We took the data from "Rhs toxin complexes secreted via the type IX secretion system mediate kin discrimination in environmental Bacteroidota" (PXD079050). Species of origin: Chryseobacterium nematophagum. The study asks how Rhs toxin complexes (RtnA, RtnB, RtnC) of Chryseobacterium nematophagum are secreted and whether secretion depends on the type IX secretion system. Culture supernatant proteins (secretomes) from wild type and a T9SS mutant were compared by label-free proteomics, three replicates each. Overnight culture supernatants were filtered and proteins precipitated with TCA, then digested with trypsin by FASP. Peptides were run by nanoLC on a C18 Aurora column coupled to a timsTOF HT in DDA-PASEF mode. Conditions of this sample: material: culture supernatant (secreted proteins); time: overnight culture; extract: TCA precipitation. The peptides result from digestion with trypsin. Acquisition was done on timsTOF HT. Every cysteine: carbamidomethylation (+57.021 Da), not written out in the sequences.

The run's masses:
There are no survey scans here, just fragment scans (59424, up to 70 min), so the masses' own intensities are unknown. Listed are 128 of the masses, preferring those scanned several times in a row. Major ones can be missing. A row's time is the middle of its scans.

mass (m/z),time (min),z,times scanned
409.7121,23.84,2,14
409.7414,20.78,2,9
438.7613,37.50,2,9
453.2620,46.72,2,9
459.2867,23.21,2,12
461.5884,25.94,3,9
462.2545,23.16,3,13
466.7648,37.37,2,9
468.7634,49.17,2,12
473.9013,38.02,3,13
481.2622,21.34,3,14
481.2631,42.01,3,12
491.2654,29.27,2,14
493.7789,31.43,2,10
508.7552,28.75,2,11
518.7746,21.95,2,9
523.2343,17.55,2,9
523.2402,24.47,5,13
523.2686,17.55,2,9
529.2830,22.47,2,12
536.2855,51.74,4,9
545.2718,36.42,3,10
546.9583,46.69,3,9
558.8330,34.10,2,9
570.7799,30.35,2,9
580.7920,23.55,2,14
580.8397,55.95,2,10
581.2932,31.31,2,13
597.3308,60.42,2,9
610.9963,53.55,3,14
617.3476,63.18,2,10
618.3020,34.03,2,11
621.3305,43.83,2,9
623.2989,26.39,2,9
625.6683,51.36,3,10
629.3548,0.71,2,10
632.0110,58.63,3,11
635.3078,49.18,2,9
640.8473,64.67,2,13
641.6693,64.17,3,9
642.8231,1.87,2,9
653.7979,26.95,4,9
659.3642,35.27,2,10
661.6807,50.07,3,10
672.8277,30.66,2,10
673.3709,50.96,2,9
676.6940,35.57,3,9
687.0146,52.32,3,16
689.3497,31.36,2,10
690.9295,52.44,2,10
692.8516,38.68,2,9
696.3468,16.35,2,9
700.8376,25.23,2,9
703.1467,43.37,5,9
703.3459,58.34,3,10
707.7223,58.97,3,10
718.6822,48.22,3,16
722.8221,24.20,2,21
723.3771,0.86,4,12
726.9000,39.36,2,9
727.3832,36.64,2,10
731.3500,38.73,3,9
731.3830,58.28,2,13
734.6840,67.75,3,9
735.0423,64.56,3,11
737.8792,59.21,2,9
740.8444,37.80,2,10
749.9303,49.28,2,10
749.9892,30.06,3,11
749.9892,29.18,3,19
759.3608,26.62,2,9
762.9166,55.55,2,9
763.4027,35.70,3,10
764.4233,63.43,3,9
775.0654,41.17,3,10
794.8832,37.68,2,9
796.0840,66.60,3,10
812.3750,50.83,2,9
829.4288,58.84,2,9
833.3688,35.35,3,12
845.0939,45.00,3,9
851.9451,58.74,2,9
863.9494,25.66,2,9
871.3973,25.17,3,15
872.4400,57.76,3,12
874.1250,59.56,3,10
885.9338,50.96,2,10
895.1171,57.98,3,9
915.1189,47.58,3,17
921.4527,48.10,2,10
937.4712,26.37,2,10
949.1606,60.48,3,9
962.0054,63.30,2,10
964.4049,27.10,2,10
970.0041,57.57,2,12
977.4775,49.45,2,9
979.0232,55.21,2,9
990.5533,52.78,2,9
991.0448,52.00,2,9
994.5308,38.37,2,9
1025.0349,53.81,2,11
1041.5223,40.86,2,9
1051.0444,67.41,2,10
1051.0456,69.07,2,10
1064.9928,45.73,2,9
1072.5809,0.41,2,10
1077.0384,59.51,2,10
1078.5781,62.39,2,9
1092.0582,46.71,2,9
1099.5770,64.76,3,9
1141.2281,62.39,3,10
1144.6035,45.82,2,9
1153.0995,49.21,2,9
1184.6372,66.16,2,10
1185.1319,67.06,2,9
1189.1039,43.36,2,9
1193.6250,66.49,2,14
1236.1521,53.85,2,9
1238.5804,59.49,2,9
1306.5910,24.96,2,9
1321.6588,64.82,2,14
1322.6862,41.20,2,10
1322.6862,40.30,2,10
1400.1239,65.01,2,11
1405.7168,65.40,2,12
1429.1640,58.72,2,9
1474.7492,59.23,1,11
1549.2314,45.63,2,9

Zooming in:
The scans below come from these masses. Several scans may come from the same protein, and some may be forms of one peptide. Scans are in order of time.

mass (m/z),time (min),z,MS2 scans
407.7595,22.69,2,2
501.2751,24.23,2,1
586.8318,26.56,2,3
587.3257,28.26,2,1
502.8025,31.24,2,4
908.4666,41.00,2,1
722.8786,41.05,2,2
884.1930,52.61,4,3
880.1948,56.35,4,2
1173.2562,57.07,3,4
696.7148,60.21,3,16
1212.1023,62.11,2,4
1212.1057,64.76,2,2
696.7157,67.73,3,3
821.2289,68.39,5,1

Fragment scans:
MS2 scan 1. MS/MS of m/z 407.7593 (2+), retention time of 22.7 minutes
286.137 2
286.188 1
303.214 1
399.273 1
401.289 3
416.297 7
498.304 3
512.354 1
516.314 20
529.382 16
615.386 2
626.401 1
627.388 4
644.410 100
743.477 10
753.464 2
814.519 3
Ions assigned: 286.14 = b3, 286.19 = y2-17, 303.21 = y2, 399.27 = y3-17, 416.30 = y3, 498.30 = int DILR, 512.35 = y4-17, 529.38 = y4, 626.40 = y5-18, 627.39 = y5-17, 644.41 = y5, 743.48 = y6, 814.52 = precursor
Interpretation: AVDILRK
P(correct): 99%
Also possible: -
Protein: Elongation factor Ts (tsf, A0A3M7L7Q4)

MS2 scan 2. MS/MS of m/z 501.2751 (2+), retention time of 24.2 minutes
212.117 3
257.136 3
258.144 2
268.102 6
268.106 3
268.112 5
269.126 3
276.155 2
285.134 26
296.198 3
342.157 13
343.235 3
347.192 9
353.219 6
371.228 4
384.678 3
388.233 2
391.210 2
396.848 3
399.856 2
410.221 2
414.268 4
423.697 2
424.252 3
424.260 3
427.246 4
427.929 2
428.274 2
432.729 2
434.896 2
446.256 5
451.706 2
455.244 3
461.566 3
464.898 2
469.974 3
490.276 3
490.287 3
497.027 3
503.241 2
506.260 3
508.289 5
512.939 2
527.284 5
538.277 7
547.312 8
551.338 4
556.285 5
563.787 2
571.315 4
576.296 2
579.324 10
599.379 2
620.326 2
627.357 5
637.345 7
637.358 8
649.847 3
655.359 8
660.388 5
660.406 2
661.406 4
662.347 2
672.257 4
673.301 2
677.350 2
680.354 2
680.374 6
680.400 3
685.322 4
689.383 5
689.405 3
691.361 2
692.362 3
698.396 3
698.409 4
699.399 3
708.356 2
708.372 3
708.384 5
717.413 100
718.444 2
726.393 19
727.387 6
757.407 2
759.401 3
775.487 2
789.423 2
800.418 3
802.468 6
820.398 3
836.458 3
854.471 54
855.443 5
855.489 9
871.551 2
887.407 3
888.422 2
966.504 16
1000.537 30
Ions assigned: 257.14 = a2, 258.14 = y2-18, 276.16 = y2, 285.13 = b2, 342.16 = b3, 347.19 = y3, 371.23 = int GITV, 427.25 = a4, 446.26 = y4, 455.24 = b4, 538.28 = b5-18, 547.31 = y5, 556.29 = b5, 627.36 = a6, 637.35 = b6-18, 655.36 = b6, 660.39 = y6, 698.40 = a7, 699.40 = y7-18, 708.38 = b7-18, 717.41 = y7, 726.39 = b7, 836.46 = y8-18, 854.47 = y8, 855.44 = b8
Interpretation: FHGITVAEK
P(correct): 99%
Also possible: -
Protein: Elongation factor Ts (tsf, A0A3M7L7Q4)

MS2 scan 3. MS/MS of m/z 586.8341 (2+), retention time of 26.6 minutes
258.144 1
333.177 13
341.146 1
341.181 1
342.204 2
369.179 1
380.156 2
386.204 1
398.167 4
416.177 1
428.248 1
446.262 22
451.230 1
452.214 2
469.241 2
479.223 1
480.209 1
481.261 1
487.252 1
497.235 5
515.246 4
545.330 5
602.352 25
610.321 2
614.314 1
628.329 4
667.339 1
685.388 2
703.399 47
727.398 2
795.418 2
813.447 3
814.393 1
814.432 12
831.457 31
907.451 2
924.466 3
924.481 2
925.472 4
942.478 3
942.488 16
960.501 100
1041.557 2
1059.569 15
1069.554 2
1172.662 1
Ions assigned: 258.14 = y2-18, 333.18 = y3, 342.20 = b3, 386.20 = int QTGV, 416.18 = int EQTG, 428.25 = y4-18, 446.26 = y4, 545.33 = y5, 602.35 = y6, 610.32 = b6-18, 628.33 = b6, 685.39 = y7-18, 703.40 = y7, 727.40 = b7, 813.45 = y8-18, 814.43 = y8-17, 831.46 = y8, 942.49 = y9-18, 960.50 = y9, 1041.56 = y10-18, 1059.57 = y10
Interpretation: LVEQTGVIGEK
P(correct): 99%
Also possible: -
Protein: Elongation factor Ts (tsf, A0A3M7L7Q4)

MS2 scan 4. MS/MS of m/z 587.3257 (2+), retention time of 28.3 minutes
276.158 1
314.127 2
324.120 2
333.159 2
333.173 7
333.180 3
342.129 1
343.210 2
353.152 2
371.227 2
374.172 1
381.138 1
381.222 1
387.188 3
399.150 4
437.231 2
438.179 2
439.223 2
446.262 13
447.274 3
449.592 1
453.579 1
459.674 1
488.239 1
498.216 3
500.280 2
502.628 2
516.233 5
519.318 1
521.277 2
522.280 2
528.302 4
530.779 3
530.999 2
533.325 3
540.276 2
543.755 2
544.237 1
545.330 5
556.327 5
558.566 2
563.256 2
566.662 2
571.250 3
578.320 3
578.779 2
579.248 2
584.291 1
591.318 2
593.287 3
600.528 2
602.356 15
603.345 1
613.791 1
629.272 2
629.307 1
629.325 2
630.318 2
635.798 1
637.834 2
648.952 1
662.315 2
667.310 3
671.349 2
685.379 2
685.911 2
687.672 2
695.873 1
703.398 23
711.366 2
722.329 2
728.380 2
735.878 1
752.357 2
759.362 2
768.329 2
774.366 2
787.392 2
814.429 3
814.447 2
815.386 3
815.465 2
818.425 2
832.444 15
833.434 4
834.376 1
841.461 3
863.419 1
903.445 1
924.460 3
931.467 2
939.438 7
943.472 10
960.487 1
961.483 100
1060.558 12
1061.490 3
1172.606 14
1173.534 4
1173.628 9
Against scan 3, the neutral mass is about 0.98 Da heavier. Shared peaks include scan 3's y3, y4, y5, y6 and y7. Moved by the same mass: scan 3's b6 to 629.31, b7 to 728.38, y8 to 832.44, y9 to 961.48, y10 to 1060.56.
Ions assigned: 276.16 = y2, 333.18 = y3, 371.23 = int TGVI, 387.19 = int Q(+0.98)TGV, 446.26 = y4, 528.30 = y5-17, 530.78 = y10(2+), 545.33 = y5, 578.32 = precursor-18(2+), 602.36 = y6, 629.31 = b6, 685.38 = y7-18, 703.40 = y7, 711.37 = b7-17, 728.38 = b7, 814.43 = y8-18, 832.44 = y8, 841.46 = b8, 943.47 = y9-18, 961.48 = y9, 1060.56 = y10
Interpretation: LVEQ(+0.98)TGVIGEK
P(correct): 99%
Also possible: -
Protein: Elongation factor Ts (tsf, A0A3M7L7Q4)

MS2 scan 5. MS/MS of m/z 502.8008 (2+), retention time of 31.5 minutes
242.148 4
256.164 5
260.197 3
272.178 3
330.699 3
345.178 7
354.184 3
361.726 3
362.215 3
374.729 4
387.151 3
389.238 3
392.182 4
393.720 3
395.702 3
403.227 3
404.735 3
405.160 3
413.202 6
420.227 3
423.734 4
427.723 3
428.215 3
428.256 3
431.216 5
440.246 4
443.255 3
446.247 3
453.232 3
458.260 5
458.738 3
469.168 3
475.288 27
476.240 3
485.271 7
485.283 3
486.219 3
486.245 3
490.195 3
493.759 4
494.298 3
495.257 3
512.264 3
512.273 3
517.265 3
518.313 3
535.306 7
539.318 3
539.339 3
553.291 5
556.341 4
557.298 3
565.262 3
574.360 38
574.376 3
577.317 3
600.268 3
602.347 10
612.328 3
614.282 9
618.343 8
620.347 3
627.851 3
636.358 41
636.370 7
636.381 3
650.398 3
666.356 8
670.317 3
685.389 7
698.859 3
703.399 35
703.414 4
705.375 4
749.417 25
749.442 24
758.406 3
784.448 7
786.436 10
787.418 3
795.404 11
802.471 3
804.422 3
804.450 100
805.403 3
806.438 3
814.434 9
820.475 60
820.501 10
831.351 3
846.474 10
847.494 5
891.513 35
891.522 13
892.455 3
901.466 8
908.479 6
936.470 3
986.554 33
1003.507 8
Ions assigned: 256.16 = b3, 494.30 = precursor-17(2+), 535.31 = y5, 539.32 = b6-18, 618.34 = y6-18, 636.36 = y6, 749.44 = y7, 802.47 = y8-18, 820.48 = y8, 891.51 = y9
Interpretation: IAAITSLSTK
P(correct): 99%
Also possible: -
Protein: Elongation factor Ts (tsf, A0A3M7L7Q4)
Probable second peptide in the scan: CPFVNELK (2+), giving 260.20 = y2, 389.24 = y3, 405.16 = b3, 602.35 = y5, 749.42 = y6, 846.47 = y7

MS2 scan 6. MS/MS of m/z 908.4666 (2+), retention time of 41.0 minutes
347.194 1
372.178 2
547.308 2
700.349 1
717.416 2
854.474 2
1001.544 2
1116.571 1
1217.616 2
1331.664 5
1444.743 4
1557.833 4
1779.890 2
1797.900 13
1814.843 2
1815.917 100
Compared with scan 2, the neutral mass is about 814.38 Da heavier. The peaks in common include scan 2's y3, y5, y7 and y8.
Ions assigned: 347.19 = y3, 372.18 = b3, 547.31 = y5, 700.35 = b6, 717.42 = y7, 854.47 = y8, 1001.54 = y9, 1116.57 = y10, 1217.62 = y11, 1331.66 = y12, 1444.74 = y13, 1557.83 = y14, 1815.92 = precursor
Interpretation: EELLNTDFHGITVAEK
P(correct): 99%
Also possible: -
Protein: Elongation factor Ts (tsf, A0A3M7L7Q4)

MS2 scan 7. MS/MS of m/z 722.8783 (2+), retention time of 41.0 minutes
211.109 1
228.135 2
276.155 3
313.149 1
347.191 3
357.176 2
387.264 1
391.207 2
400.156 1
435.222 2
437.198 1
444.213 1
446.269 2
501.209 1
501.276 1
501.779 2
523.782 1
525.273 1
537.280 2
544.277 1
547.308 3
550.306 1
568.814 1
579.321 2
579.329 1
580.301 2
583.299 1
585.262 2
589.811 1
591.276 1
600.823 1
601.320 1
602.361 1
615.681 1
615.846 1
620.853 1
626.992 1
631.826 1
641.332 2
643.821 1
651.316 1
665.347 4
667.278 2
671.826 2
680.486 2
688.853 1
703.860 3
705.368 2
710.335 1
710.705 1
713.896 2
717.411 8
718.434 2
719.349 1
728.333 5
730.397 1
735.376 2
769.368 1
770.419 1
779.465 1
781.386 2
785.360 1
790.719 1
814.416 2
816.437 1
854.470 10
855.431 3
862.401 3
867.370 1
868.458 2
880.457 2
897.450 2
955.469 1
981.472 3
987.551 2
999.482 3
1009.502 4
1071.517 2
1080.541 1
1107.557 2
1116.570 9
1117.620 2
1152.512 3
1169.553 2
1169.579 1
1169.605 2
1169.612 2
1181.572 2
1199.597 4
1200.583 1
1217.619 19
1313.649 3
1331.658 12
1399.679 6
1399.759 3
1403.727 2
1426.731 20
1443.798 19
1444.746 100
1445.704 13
Against scan 6, this peptide measures about 371.18 Da lighter. Recurring here: scan 6's y3, y5, y7, y8, y10, y11 and y12.
Ions assigned: 211.11 = b2-17, 228.14 = b2, 276.16 = y2, 347.19 = y3, 444.21 = b4, 446.27 = y4, 501.21 = int TDFH, 501.28 = y9(2+), 547.31 = y5, 591.28 = b5, 710.34 = b6-18, 717.41 = y7, 728.33 = b6, 785.36 = b7, 854.47 = y8, 981.47 = b9-18, 999.48 = b9, 1080.54 = b10-18, 1116.57 = y10, 1169.61 = b11, 1199.60 = y11-18, 1200.58 = y11-17, 1217.62 = y11, 1313.65 = y12-18, 1331.66 = y12, 1444.75 = precursor
Interpretation: LNTDFHGITVAEK
P(correct): 99%
Also possible: -
Protein: Elongation factor Ts (tsf, A0A3M7L7Q4)

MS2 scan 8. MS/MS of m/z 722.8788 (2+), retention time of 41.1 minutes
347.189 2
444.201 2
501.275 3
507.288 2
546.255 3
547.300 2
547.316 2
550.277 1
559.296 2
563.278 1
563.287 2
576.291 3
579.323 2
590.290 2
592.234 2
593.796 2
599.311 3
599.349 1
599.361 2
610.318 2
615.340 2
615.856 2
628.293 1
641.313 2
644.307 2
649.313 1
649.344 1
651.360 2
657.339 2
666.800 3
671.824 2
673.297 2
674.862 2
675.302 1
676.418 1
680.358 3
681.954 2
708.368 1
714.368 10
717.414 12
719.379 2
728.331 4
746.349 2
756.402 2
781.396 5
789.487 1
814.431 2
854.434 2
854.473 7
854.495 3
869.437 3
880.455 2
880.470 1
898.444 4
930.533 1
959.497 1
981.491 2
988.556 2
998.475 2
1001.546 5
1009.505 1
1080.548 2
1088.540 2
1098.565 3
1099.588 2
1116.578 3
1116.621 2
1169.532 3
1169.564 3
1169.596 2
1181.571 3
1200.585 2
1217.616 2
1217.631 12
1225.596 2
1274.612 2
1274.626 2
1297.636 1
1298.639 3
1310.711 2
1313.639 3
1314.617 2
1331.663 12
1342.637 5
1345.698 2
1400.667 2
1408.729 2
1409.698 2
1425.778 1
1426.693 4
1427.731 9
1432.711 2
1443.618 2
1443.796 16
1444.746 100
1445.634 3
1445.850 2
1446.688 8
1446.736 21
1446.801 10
Same precursor as scan 7 and at about the same time. Shared peaks include scan 7's y3, y5, y7, y8, y9(2+), y10, y11 and y12.
Ions assigned: 347.19 = y3, 501.28 = y9(2+), 547.32 = y5, 550.28 = y10-17(2+), 576.29 = b11-18(2+), 641.31 = b12-17(2+), 714.37 = precursor-17(2+), 717.41 = y7, 728.33 = b6, 854.47 = y8, 898.44 = b8, 981.49 = b9-18, 1001.55 = y9, 1080.55 = b10-18, 1098.57 = b10, 1116.58 = y10, 1169.60 = b11, 1200.59 = y11-17, 1217.62 = y11, 1298.64 = b12, 1313.64 = y12-18, 1331.66 = y12, 1444.75 = precursor
Interpretation: LNTDFHGITVAEK
P(correct): 99%
Also possible: -
Protein: Elongation factor Ts (tsf, A0A3M7L7Q4)

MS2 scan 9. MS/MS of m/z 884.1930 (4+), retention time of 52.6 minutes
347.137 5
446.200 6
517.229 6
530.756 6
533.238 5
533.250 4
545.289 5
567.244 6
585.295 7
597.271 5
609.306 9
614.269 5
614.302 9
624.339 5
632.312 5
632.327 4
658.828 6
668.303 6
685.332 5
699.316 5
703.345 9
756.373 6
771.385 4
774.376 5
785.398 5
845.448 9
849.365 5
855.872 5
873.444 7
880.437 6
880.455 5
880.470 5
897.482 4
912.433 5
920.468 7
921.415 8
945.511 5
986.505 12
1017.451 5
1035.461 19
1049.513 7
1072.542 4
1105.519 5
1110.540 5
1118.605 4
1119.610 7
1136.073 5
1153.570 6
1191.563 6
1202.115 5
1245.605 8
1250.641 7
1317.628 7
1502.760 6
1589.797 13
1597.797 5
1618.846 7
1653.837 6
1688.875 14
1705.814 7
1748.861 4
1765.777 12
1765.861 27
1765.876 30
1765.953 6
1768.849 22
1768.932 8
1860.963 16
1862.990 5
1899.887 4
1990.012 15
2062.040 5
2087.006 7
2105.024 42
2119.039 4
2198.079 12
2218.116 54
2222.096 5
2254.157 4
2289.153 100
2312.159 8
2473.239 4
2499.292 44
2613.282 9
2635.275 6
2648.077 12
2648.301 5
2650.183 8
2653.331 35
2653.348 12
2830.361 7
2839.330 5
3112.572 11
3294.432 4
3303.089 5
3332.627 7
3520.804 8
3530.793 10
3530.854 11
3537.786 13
Ions assigned: 347.14 = int SMQ, 533.24 = b5, 614.30 = b6-18, 632.31 = b6, 685.33 = b7-18, 703.35 = b7, 756.37 = b8-18, 771.39 = y6-17, 774.38 = b8, 880.46 = y15(2+), 921.42 = b9, 986.51 = y17-18(2+), 1017.45 = b10-18, 1035.46 = b10, 1136.07 = y20-18(2+), 1245.61 = b12, 1502.76 = y12, 1589.80 = y13, 1688.88 = y14, 1860.96 = y16, 1990.01 = y17, 2087.01 = y18-18, 2105.02 = y18, 2218.12 = y19, 2289.15 = y20, 2499.29 = y22, 2613.28 = y23, 3112.57 = y28-17
Interpretation: SVSMQVAAM(+15.99)NPIALDETAVSQETIDKELEIER
P(correct): 90%
Also possible: -
Protein: Elongation factor Ts (tsf, A0A3M7L7Q4)

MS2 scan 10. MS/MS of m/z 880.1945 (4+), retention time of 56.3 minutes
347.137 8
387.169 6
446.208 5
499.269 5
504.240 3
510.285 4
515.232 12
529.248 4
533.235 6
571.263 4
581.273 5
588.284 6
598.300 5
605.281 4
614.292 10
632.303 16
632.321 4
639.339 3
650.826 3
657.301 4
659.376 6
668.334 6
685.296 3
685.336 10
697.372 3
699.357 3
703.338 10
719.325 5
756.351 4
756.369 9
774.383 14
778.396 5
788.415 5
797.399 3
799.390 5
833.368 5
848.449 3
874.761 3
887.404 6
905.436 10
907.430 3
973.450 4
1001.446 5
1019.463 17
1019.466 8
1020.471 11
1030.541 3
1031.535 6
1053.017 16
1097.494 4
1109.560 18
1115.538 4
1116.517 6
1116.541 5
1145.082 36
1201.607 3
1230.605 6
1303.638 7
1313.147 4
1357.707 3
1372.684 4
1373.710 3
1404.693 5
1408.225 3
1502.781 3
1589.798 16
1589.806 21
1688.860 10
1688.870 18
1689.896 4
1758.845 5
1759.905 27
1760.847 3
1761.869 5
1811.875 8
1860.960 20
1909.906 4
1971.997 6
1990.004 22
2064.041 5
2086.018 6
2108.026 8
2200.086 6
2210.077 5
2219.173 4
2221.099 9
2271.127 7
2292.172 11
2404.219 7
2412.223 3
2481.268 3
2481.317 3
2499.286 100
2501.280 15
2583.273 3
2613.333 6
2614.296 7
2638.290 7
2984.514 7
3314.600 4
Relative to scan 9, the neutral mass is about 15.99 Da lighter. The peaks in common include scan 9's b8, y12, y13, y14, y16, y17, y22 and y23. Shifted by that mass: scan 9's b9 to 905.44, b10 to 1019.47.
Ions assigned: 347.14 = int SMQ, 387.17 = b4-18, 446.21 = int VSMQ, 515.23 = b5-18, 533.24 = b5, 614.29 = b6-18, 632.30 = b6, 639.34 = int PIALDE, 659.38 = y5, 685.34 = b7-18, 703.34 = b7, 756.37 = b8-18, 774.38 = b8, 788.42 = y6, 887.40 = b9-18, 905.44 = b9, 1001.45 = b10-18, 1019.47 = b10, 1031.54 = y8, 1053.02 = y18(2+), 1109.56 = y19(2+), 1116.52 = b11, 1145.08 = y20(2+), 1201.61 = y21(2+), 1357.71 = y11-17, 1372.68 = y24(2+), 1408.23 = y25(2+), 1502.78 = y12, 1589.80 = y13, 1688.87 = y14, 1758.85 = b17, 1759.91 = y15, 1811.88 = b18-18, 1860.96 = y16, 1972.00 = y17-18, 1990.00 = y17, 2200.09 = y19-18, 2271.13 = y20-18, 2481.27 = y22-18, 2499.29 = y22, 2613.33 = y23, 3314.60 = y30-17
Interpretation: SVSMQVAAMNPIALDETAVSQETIDKELEIER
P(correct): 99%
Also possible: -
Protein: Elongation factor Ts (tsf, A0A3M7L7Q4)

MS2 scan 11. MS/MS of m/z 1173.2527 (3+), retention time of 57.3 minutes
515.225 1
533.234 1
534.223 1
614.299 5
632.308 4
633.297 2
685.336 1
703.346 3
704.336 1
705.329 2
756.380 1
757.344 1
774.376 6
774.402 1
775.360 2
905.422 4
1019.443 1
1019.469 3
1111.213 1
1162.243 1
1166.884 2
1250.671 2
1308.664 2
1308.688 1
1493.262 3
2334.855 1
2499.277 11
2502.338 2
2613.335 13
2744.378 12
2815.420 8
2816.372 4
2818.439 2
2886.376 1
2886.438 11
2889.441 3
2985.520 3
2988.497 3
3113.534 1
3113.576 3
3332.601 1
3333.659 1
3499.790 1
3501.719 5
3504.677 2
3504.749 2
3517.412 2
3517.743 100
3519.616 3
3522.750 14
The same neutral mass as scan 10, in a different charge state. The peaks in common include scan 10's b5, b6, b7, b8, b9, b10, y22 and y23.
Ions assigned: 515.23 = b5-18, 533.23 = b5, 614.30 = b6-18, 632.31 = b6, 685.34 = b7-18, 703.35 = b7, 756.38 = b8-18, 774.38 = b8, 905.42 = b9, 1019.47 = b10, 1493.26 = y27(2+), 2499.28 = y22, 2613.34 = y23, 2744.38 = y24, 2815.42 = y25, 2886.44 = y26, 2985.52 = y27, 3113.58 = y28, 3517.74 = precursor
Interpretation: SVSMQVAAMNPIALDETAVSQETIDKELEIER
P(correct): 60%
Also possible: -
Protein: Elongation factor Ts (tsf, A0A3M7L7Q4), if the peptide is right

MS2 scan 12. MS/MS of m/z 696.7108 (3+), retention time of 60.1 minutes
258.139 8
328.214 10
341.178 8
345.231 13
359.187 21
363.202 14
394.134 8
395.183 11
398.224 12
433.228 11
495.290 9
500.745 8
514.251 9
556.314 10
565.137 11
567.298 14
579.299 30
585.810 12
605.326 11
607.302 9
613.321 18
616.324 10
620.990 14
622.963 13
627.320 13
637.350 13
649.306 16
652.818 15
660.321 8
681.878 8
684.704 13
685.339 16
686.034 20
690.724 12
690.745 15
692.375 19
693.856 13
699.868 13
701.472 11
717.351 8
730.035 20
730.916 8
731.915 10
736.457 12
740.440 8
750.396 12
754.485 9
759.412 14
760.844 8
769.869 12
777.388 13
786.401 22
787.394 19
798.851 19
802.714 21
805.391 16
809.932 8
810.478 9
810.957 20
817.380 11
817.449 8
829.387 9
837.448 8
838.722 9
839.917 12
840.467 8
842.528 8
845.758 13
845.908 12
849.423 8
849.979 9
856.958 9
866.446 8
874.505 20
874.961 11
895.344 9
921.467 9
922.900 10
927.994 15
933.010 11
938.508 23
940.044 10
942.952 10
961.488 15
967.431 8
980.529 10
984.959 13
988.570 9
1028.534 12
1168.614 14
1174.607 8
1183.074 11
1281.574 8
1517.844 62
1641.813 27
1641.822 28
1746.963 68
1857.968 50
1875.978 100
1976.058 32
Ions assigned: 433.23 = y3-18, 579.30 = y5, 616.32 = y11-17(2+), 690.72 = precursor-18(3+), 692.38 = y6, 730.92 = y13(2+), 759.41 = y14(2+), 809.93 = y15(2+), 810.96 = b16-17(2+), 840.47 = b8, 938.51 = y17(2+), 1174.61 = y10-17, 1517.84 = y14, 1746.96 = y16, 1857.97 = y17-18, 1875.98 = y17
Interpretation: LVEQTGVIGEKIEIGAFER
P(correct): 90%
Also possible: -
Protein: Elongation factor Ts (tsf, A0A3M7L7Q4)

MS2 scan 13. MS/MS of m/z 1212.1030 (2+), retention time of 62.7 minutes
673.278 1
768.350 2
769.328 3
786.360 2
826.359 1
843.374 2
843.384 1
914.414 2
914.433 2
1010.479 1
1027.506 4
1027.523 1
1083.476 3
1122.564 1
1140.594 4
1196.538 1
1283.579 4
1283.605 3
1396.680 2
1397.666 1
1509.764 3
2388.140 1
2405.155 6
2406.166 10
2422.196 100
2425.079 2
Ions assigned: 673.28 = b6, 768.35 = b7-18, 769.33 = b7-17, 786.36 = b7, 826.36 = b8-17, 843.38 = b8, 914.41 = b9, 1010.48 = b10-17, 1027.51 = b10, 1083.48 = y9, 1140.59 = b11, 1283.61 = y11, 1396.68 = y12, 1509.76 = y13
Interpretation: VNEDNTLGAIISLNCETDFVAK
P(correct): 90%
Also possible: -
Protein: Elongation factor Ts (tsf, A0A3M7L7Q4)

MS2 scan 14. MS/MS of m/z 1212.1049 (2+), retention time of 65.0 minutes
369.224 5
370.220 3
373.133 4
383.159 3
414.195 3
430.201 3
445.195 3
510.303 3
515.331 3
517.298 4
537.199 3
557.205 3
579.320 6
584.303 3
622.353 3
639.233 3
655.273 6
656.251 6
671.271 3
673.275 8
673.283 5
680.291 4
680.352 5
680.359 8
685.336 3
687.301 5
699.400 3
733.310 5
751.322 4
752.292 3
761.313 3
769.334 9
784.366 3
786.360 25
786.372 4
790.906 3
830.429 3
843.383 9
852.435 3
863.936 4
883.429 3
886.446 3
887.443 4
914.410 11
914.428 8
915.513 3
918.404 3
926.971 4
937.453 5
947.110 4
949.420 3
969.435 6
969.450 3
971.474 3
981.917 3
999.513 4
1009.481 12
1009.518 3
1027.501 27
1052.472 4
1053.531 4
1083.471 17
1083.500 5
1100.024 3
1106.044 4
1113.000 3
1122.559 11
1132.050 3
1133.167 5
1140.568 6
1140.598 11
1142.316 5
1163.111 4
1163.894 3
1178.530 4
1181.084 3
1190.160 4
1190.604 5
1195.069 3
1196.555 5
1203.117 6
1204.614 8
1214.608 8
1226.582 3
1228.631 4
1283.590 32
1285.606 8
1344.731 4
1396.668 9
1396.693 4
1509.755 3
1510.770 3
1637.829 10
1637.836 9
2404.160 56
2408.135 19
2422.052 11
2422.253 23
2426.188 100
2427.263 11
The same precursor as scan 13, but 2 min later. Shared peaks include scan 13's b8, b9, b10, b11, y9, y11, y12 and y13.
Ions assigned: 579.32 = y5, 655.27 = b6-18, 656.25 = b6-17, 673.28 = b6, 680.36 = y6, 769.33 = b7-17, 786.36 = b7, 790.91 = y14(2+), 843.38 = b8, 914.43 = b9, 969.44 = y8, 999.51 = a10, 1009.48 = b10-18, 1027.50 = b10, 1083.47 = y9, 1122.56 = b11-18, 1140.60 = b11, 1178.53 = y10-18, 1196.56 = y10, 1283.59 = y11, 1396.67 = y12, 1509.76 = y13, 1510.77 = y13 M+1, 1637.83 = y15
Interpretation: VNEDNTLGAIISLNCETDFVAK
P(correct): 99%
Also possible: -
Protein: Elongation factor Ts (tsf, A0A3M7L7Q4)

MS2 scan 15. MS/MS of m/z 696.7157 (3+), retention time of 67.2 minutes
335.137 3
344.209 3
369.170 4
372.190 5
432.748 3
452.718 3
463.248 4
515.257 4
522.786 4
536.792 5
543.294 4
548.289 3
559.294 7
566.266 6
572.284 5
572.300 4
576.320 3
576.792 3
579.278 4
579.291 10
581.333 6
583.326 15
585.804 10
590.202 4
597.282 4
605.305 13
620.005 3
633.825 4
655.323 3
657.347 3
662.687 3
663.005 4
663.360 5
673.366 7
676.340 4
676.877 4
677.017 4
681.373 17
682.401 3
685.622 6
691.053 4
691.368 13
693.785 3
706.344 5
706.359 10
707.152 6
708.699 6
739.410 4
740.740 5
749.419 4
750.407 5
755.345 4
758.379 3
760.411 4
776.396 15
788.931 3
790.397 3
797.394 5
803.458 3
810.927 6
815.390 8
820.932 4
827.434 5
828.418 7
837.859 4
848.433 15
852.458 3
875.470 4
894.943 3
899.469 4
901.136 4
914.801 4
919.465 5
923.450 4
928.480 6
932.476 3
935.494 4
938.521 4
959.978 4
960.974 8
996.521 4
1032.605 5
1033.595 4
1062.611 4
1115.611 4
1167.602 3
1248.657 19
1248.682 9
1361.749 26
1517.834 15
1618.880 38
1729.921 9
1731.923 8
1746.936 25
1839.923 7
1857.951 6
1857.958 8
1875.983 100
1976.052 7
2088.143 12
The same precursor as scan 12, but 7 min later. Recurring here: scan 12's y5, y14, y16 and y17.
Ions assigned: 579.29 = y5, 681.37 = y12(2+), 691.05 = precursor-17(3+), 750.41 = y14-18(2+), 1062.61 = y9, 1248.66 = y11, 1361.75 = y12, 1517.83 = y14, 1618.88 = y15, 1729.92 = y16-17, 1746.94 = y16, 1857.96 = y17-18, 1875.98 = y17, 2088.14 = precursor
Interpretation: LVEQTGVIGEKIEIGAFER
P(correct): 90%
Also possible: -
Protein: Elongation factor Ts (tsf, A0A3M7L7Q4)

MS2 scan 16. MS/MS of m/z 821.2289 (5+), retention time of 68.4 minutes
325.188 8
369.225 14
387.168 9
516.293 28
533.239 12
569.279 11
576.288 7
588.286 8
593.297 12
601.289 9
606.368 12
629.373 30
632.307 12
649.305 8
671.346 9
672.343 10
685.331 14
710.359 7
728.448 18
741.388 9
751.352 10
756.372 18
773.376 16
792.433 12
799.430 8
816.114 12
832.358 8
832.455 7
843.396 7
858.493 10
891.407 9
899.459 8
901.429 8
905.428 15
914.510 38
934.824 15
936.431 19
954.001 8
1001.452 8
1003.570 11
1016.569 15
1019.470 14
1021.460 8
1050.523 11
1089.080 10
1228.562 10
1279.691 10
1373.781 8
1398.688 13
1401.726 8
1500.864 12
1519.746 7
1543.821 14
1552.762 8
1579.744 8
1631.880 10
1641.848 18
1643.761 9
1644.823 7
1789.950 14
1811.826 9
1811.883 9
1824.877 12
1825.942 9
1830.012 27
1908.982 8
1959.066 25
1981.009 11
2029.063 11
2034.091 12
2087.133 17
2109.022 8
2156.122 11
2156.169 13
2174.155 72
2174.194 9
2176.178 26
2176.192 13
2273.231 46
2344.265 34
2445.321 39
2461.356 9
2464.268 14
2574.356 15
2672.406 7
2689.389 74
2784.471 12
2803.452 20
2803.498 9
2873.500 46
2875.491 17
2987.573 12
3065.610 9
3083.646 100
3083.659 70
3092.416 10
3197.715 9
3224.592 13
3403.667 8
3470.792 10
Against scan 10, this peptide measures about 584.36 Da heavier. The peaks in common include that scan's b5, b6, b9 and b10. Shifted by that mass: scan 10's y12 to 2087.13 (y17 here), y13 to 2174.16 (y18 here), y14 to 2273.23 (y19 here), y15 to 2344.27 (y20 here), y16 to 2445.32 (y21 here).
Ions assigned: 325.19 = int NPI, 387.17 = b4-18, 533.24 = b5, 632.31 = b6, 685.33 = b7-18, 756.37 = b8-18, 905.43 = b9, 934.82 = y24(3+), 1001.45 = b10-18, 1019.47 = b10, 1401.73 = y24(2+), 1500.86 = y12, 1811.88 = b18-18, 1830.01 = y15, 1959.07 = y16, 2087.13 = y17, 2156.12 = y18-18, 2174.16 = y18, 2273.23 = y19, 2344.27 = y20, 2445.32 = y21, 2574.36 = y22, 2689.39 = y23, 2784.47 = y24-18, 2873.50 = y25, 3065.61 = y27-18, 3083.65 = y27, 3197.72 = y28, 3470.79 = y31
Interpretation: SVSMQVAAMNPIALDETAVSQETIDKELEIERELLTK
P(correct): 90%
Also possible: -
Protein: Elongation factor Ts (tsf, A0A3M7L7Q4)

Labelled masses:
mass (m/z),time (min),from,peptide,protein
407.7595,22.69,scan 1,AVDILRK,tsf
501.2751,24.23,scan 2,FHGITVAEK,tsf
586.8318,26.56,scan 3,LVEQTGVIGEK,tsf
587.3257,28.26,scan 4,LVEQ(+0.98)TGVIGEK,tsf
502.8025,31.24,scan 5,IAAITSLSTK,tsf
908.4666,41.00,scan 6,EELLNTDFHGITVAEK,tsf
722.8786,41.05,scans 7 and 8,LNTDFHGITVAEK,tsf
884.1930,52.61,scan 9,SVSMQVAAM(+15.99)NPIALDETAVSQETIDKELEIER,tsf
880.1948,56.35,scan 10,SVSMQVAAMNPIALDETAVSQETIDKELEIER,tsf
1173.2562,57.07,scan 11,SVSMQVAAMNPIALDETAVSQETIDKELEIER (uncertain),"tsf, if the peptide is right"
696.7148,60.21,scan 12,LVEQTGVIGEKIEIGAFER,tsf
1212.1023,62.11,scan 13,VNEDNTLGAIISLNCETDFVAK,tsf
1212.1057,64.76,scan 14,VNEDNTLGAIISLNCETDFVAK,tsf
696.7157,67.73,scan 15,LVEQTGVIGEKIEIGAFER,tsf
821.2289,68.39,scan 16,SVSMQVAAMNPIALDETAVSQETIDKELEIERELLTK,tsf

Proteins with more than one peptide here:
- Scans 1, 2, 3, 4, 5, 6, 7, 8, 9, 10, 12, 13, 14, 15 and 16: 10 peptides of Elongation factor Ts (tsf, A0A3M7L7Q4). These scans cover residues 37-43, 66-87, 109-143, 159-168 and 178-214 of its 273 residues. Scan 11 may belong here too.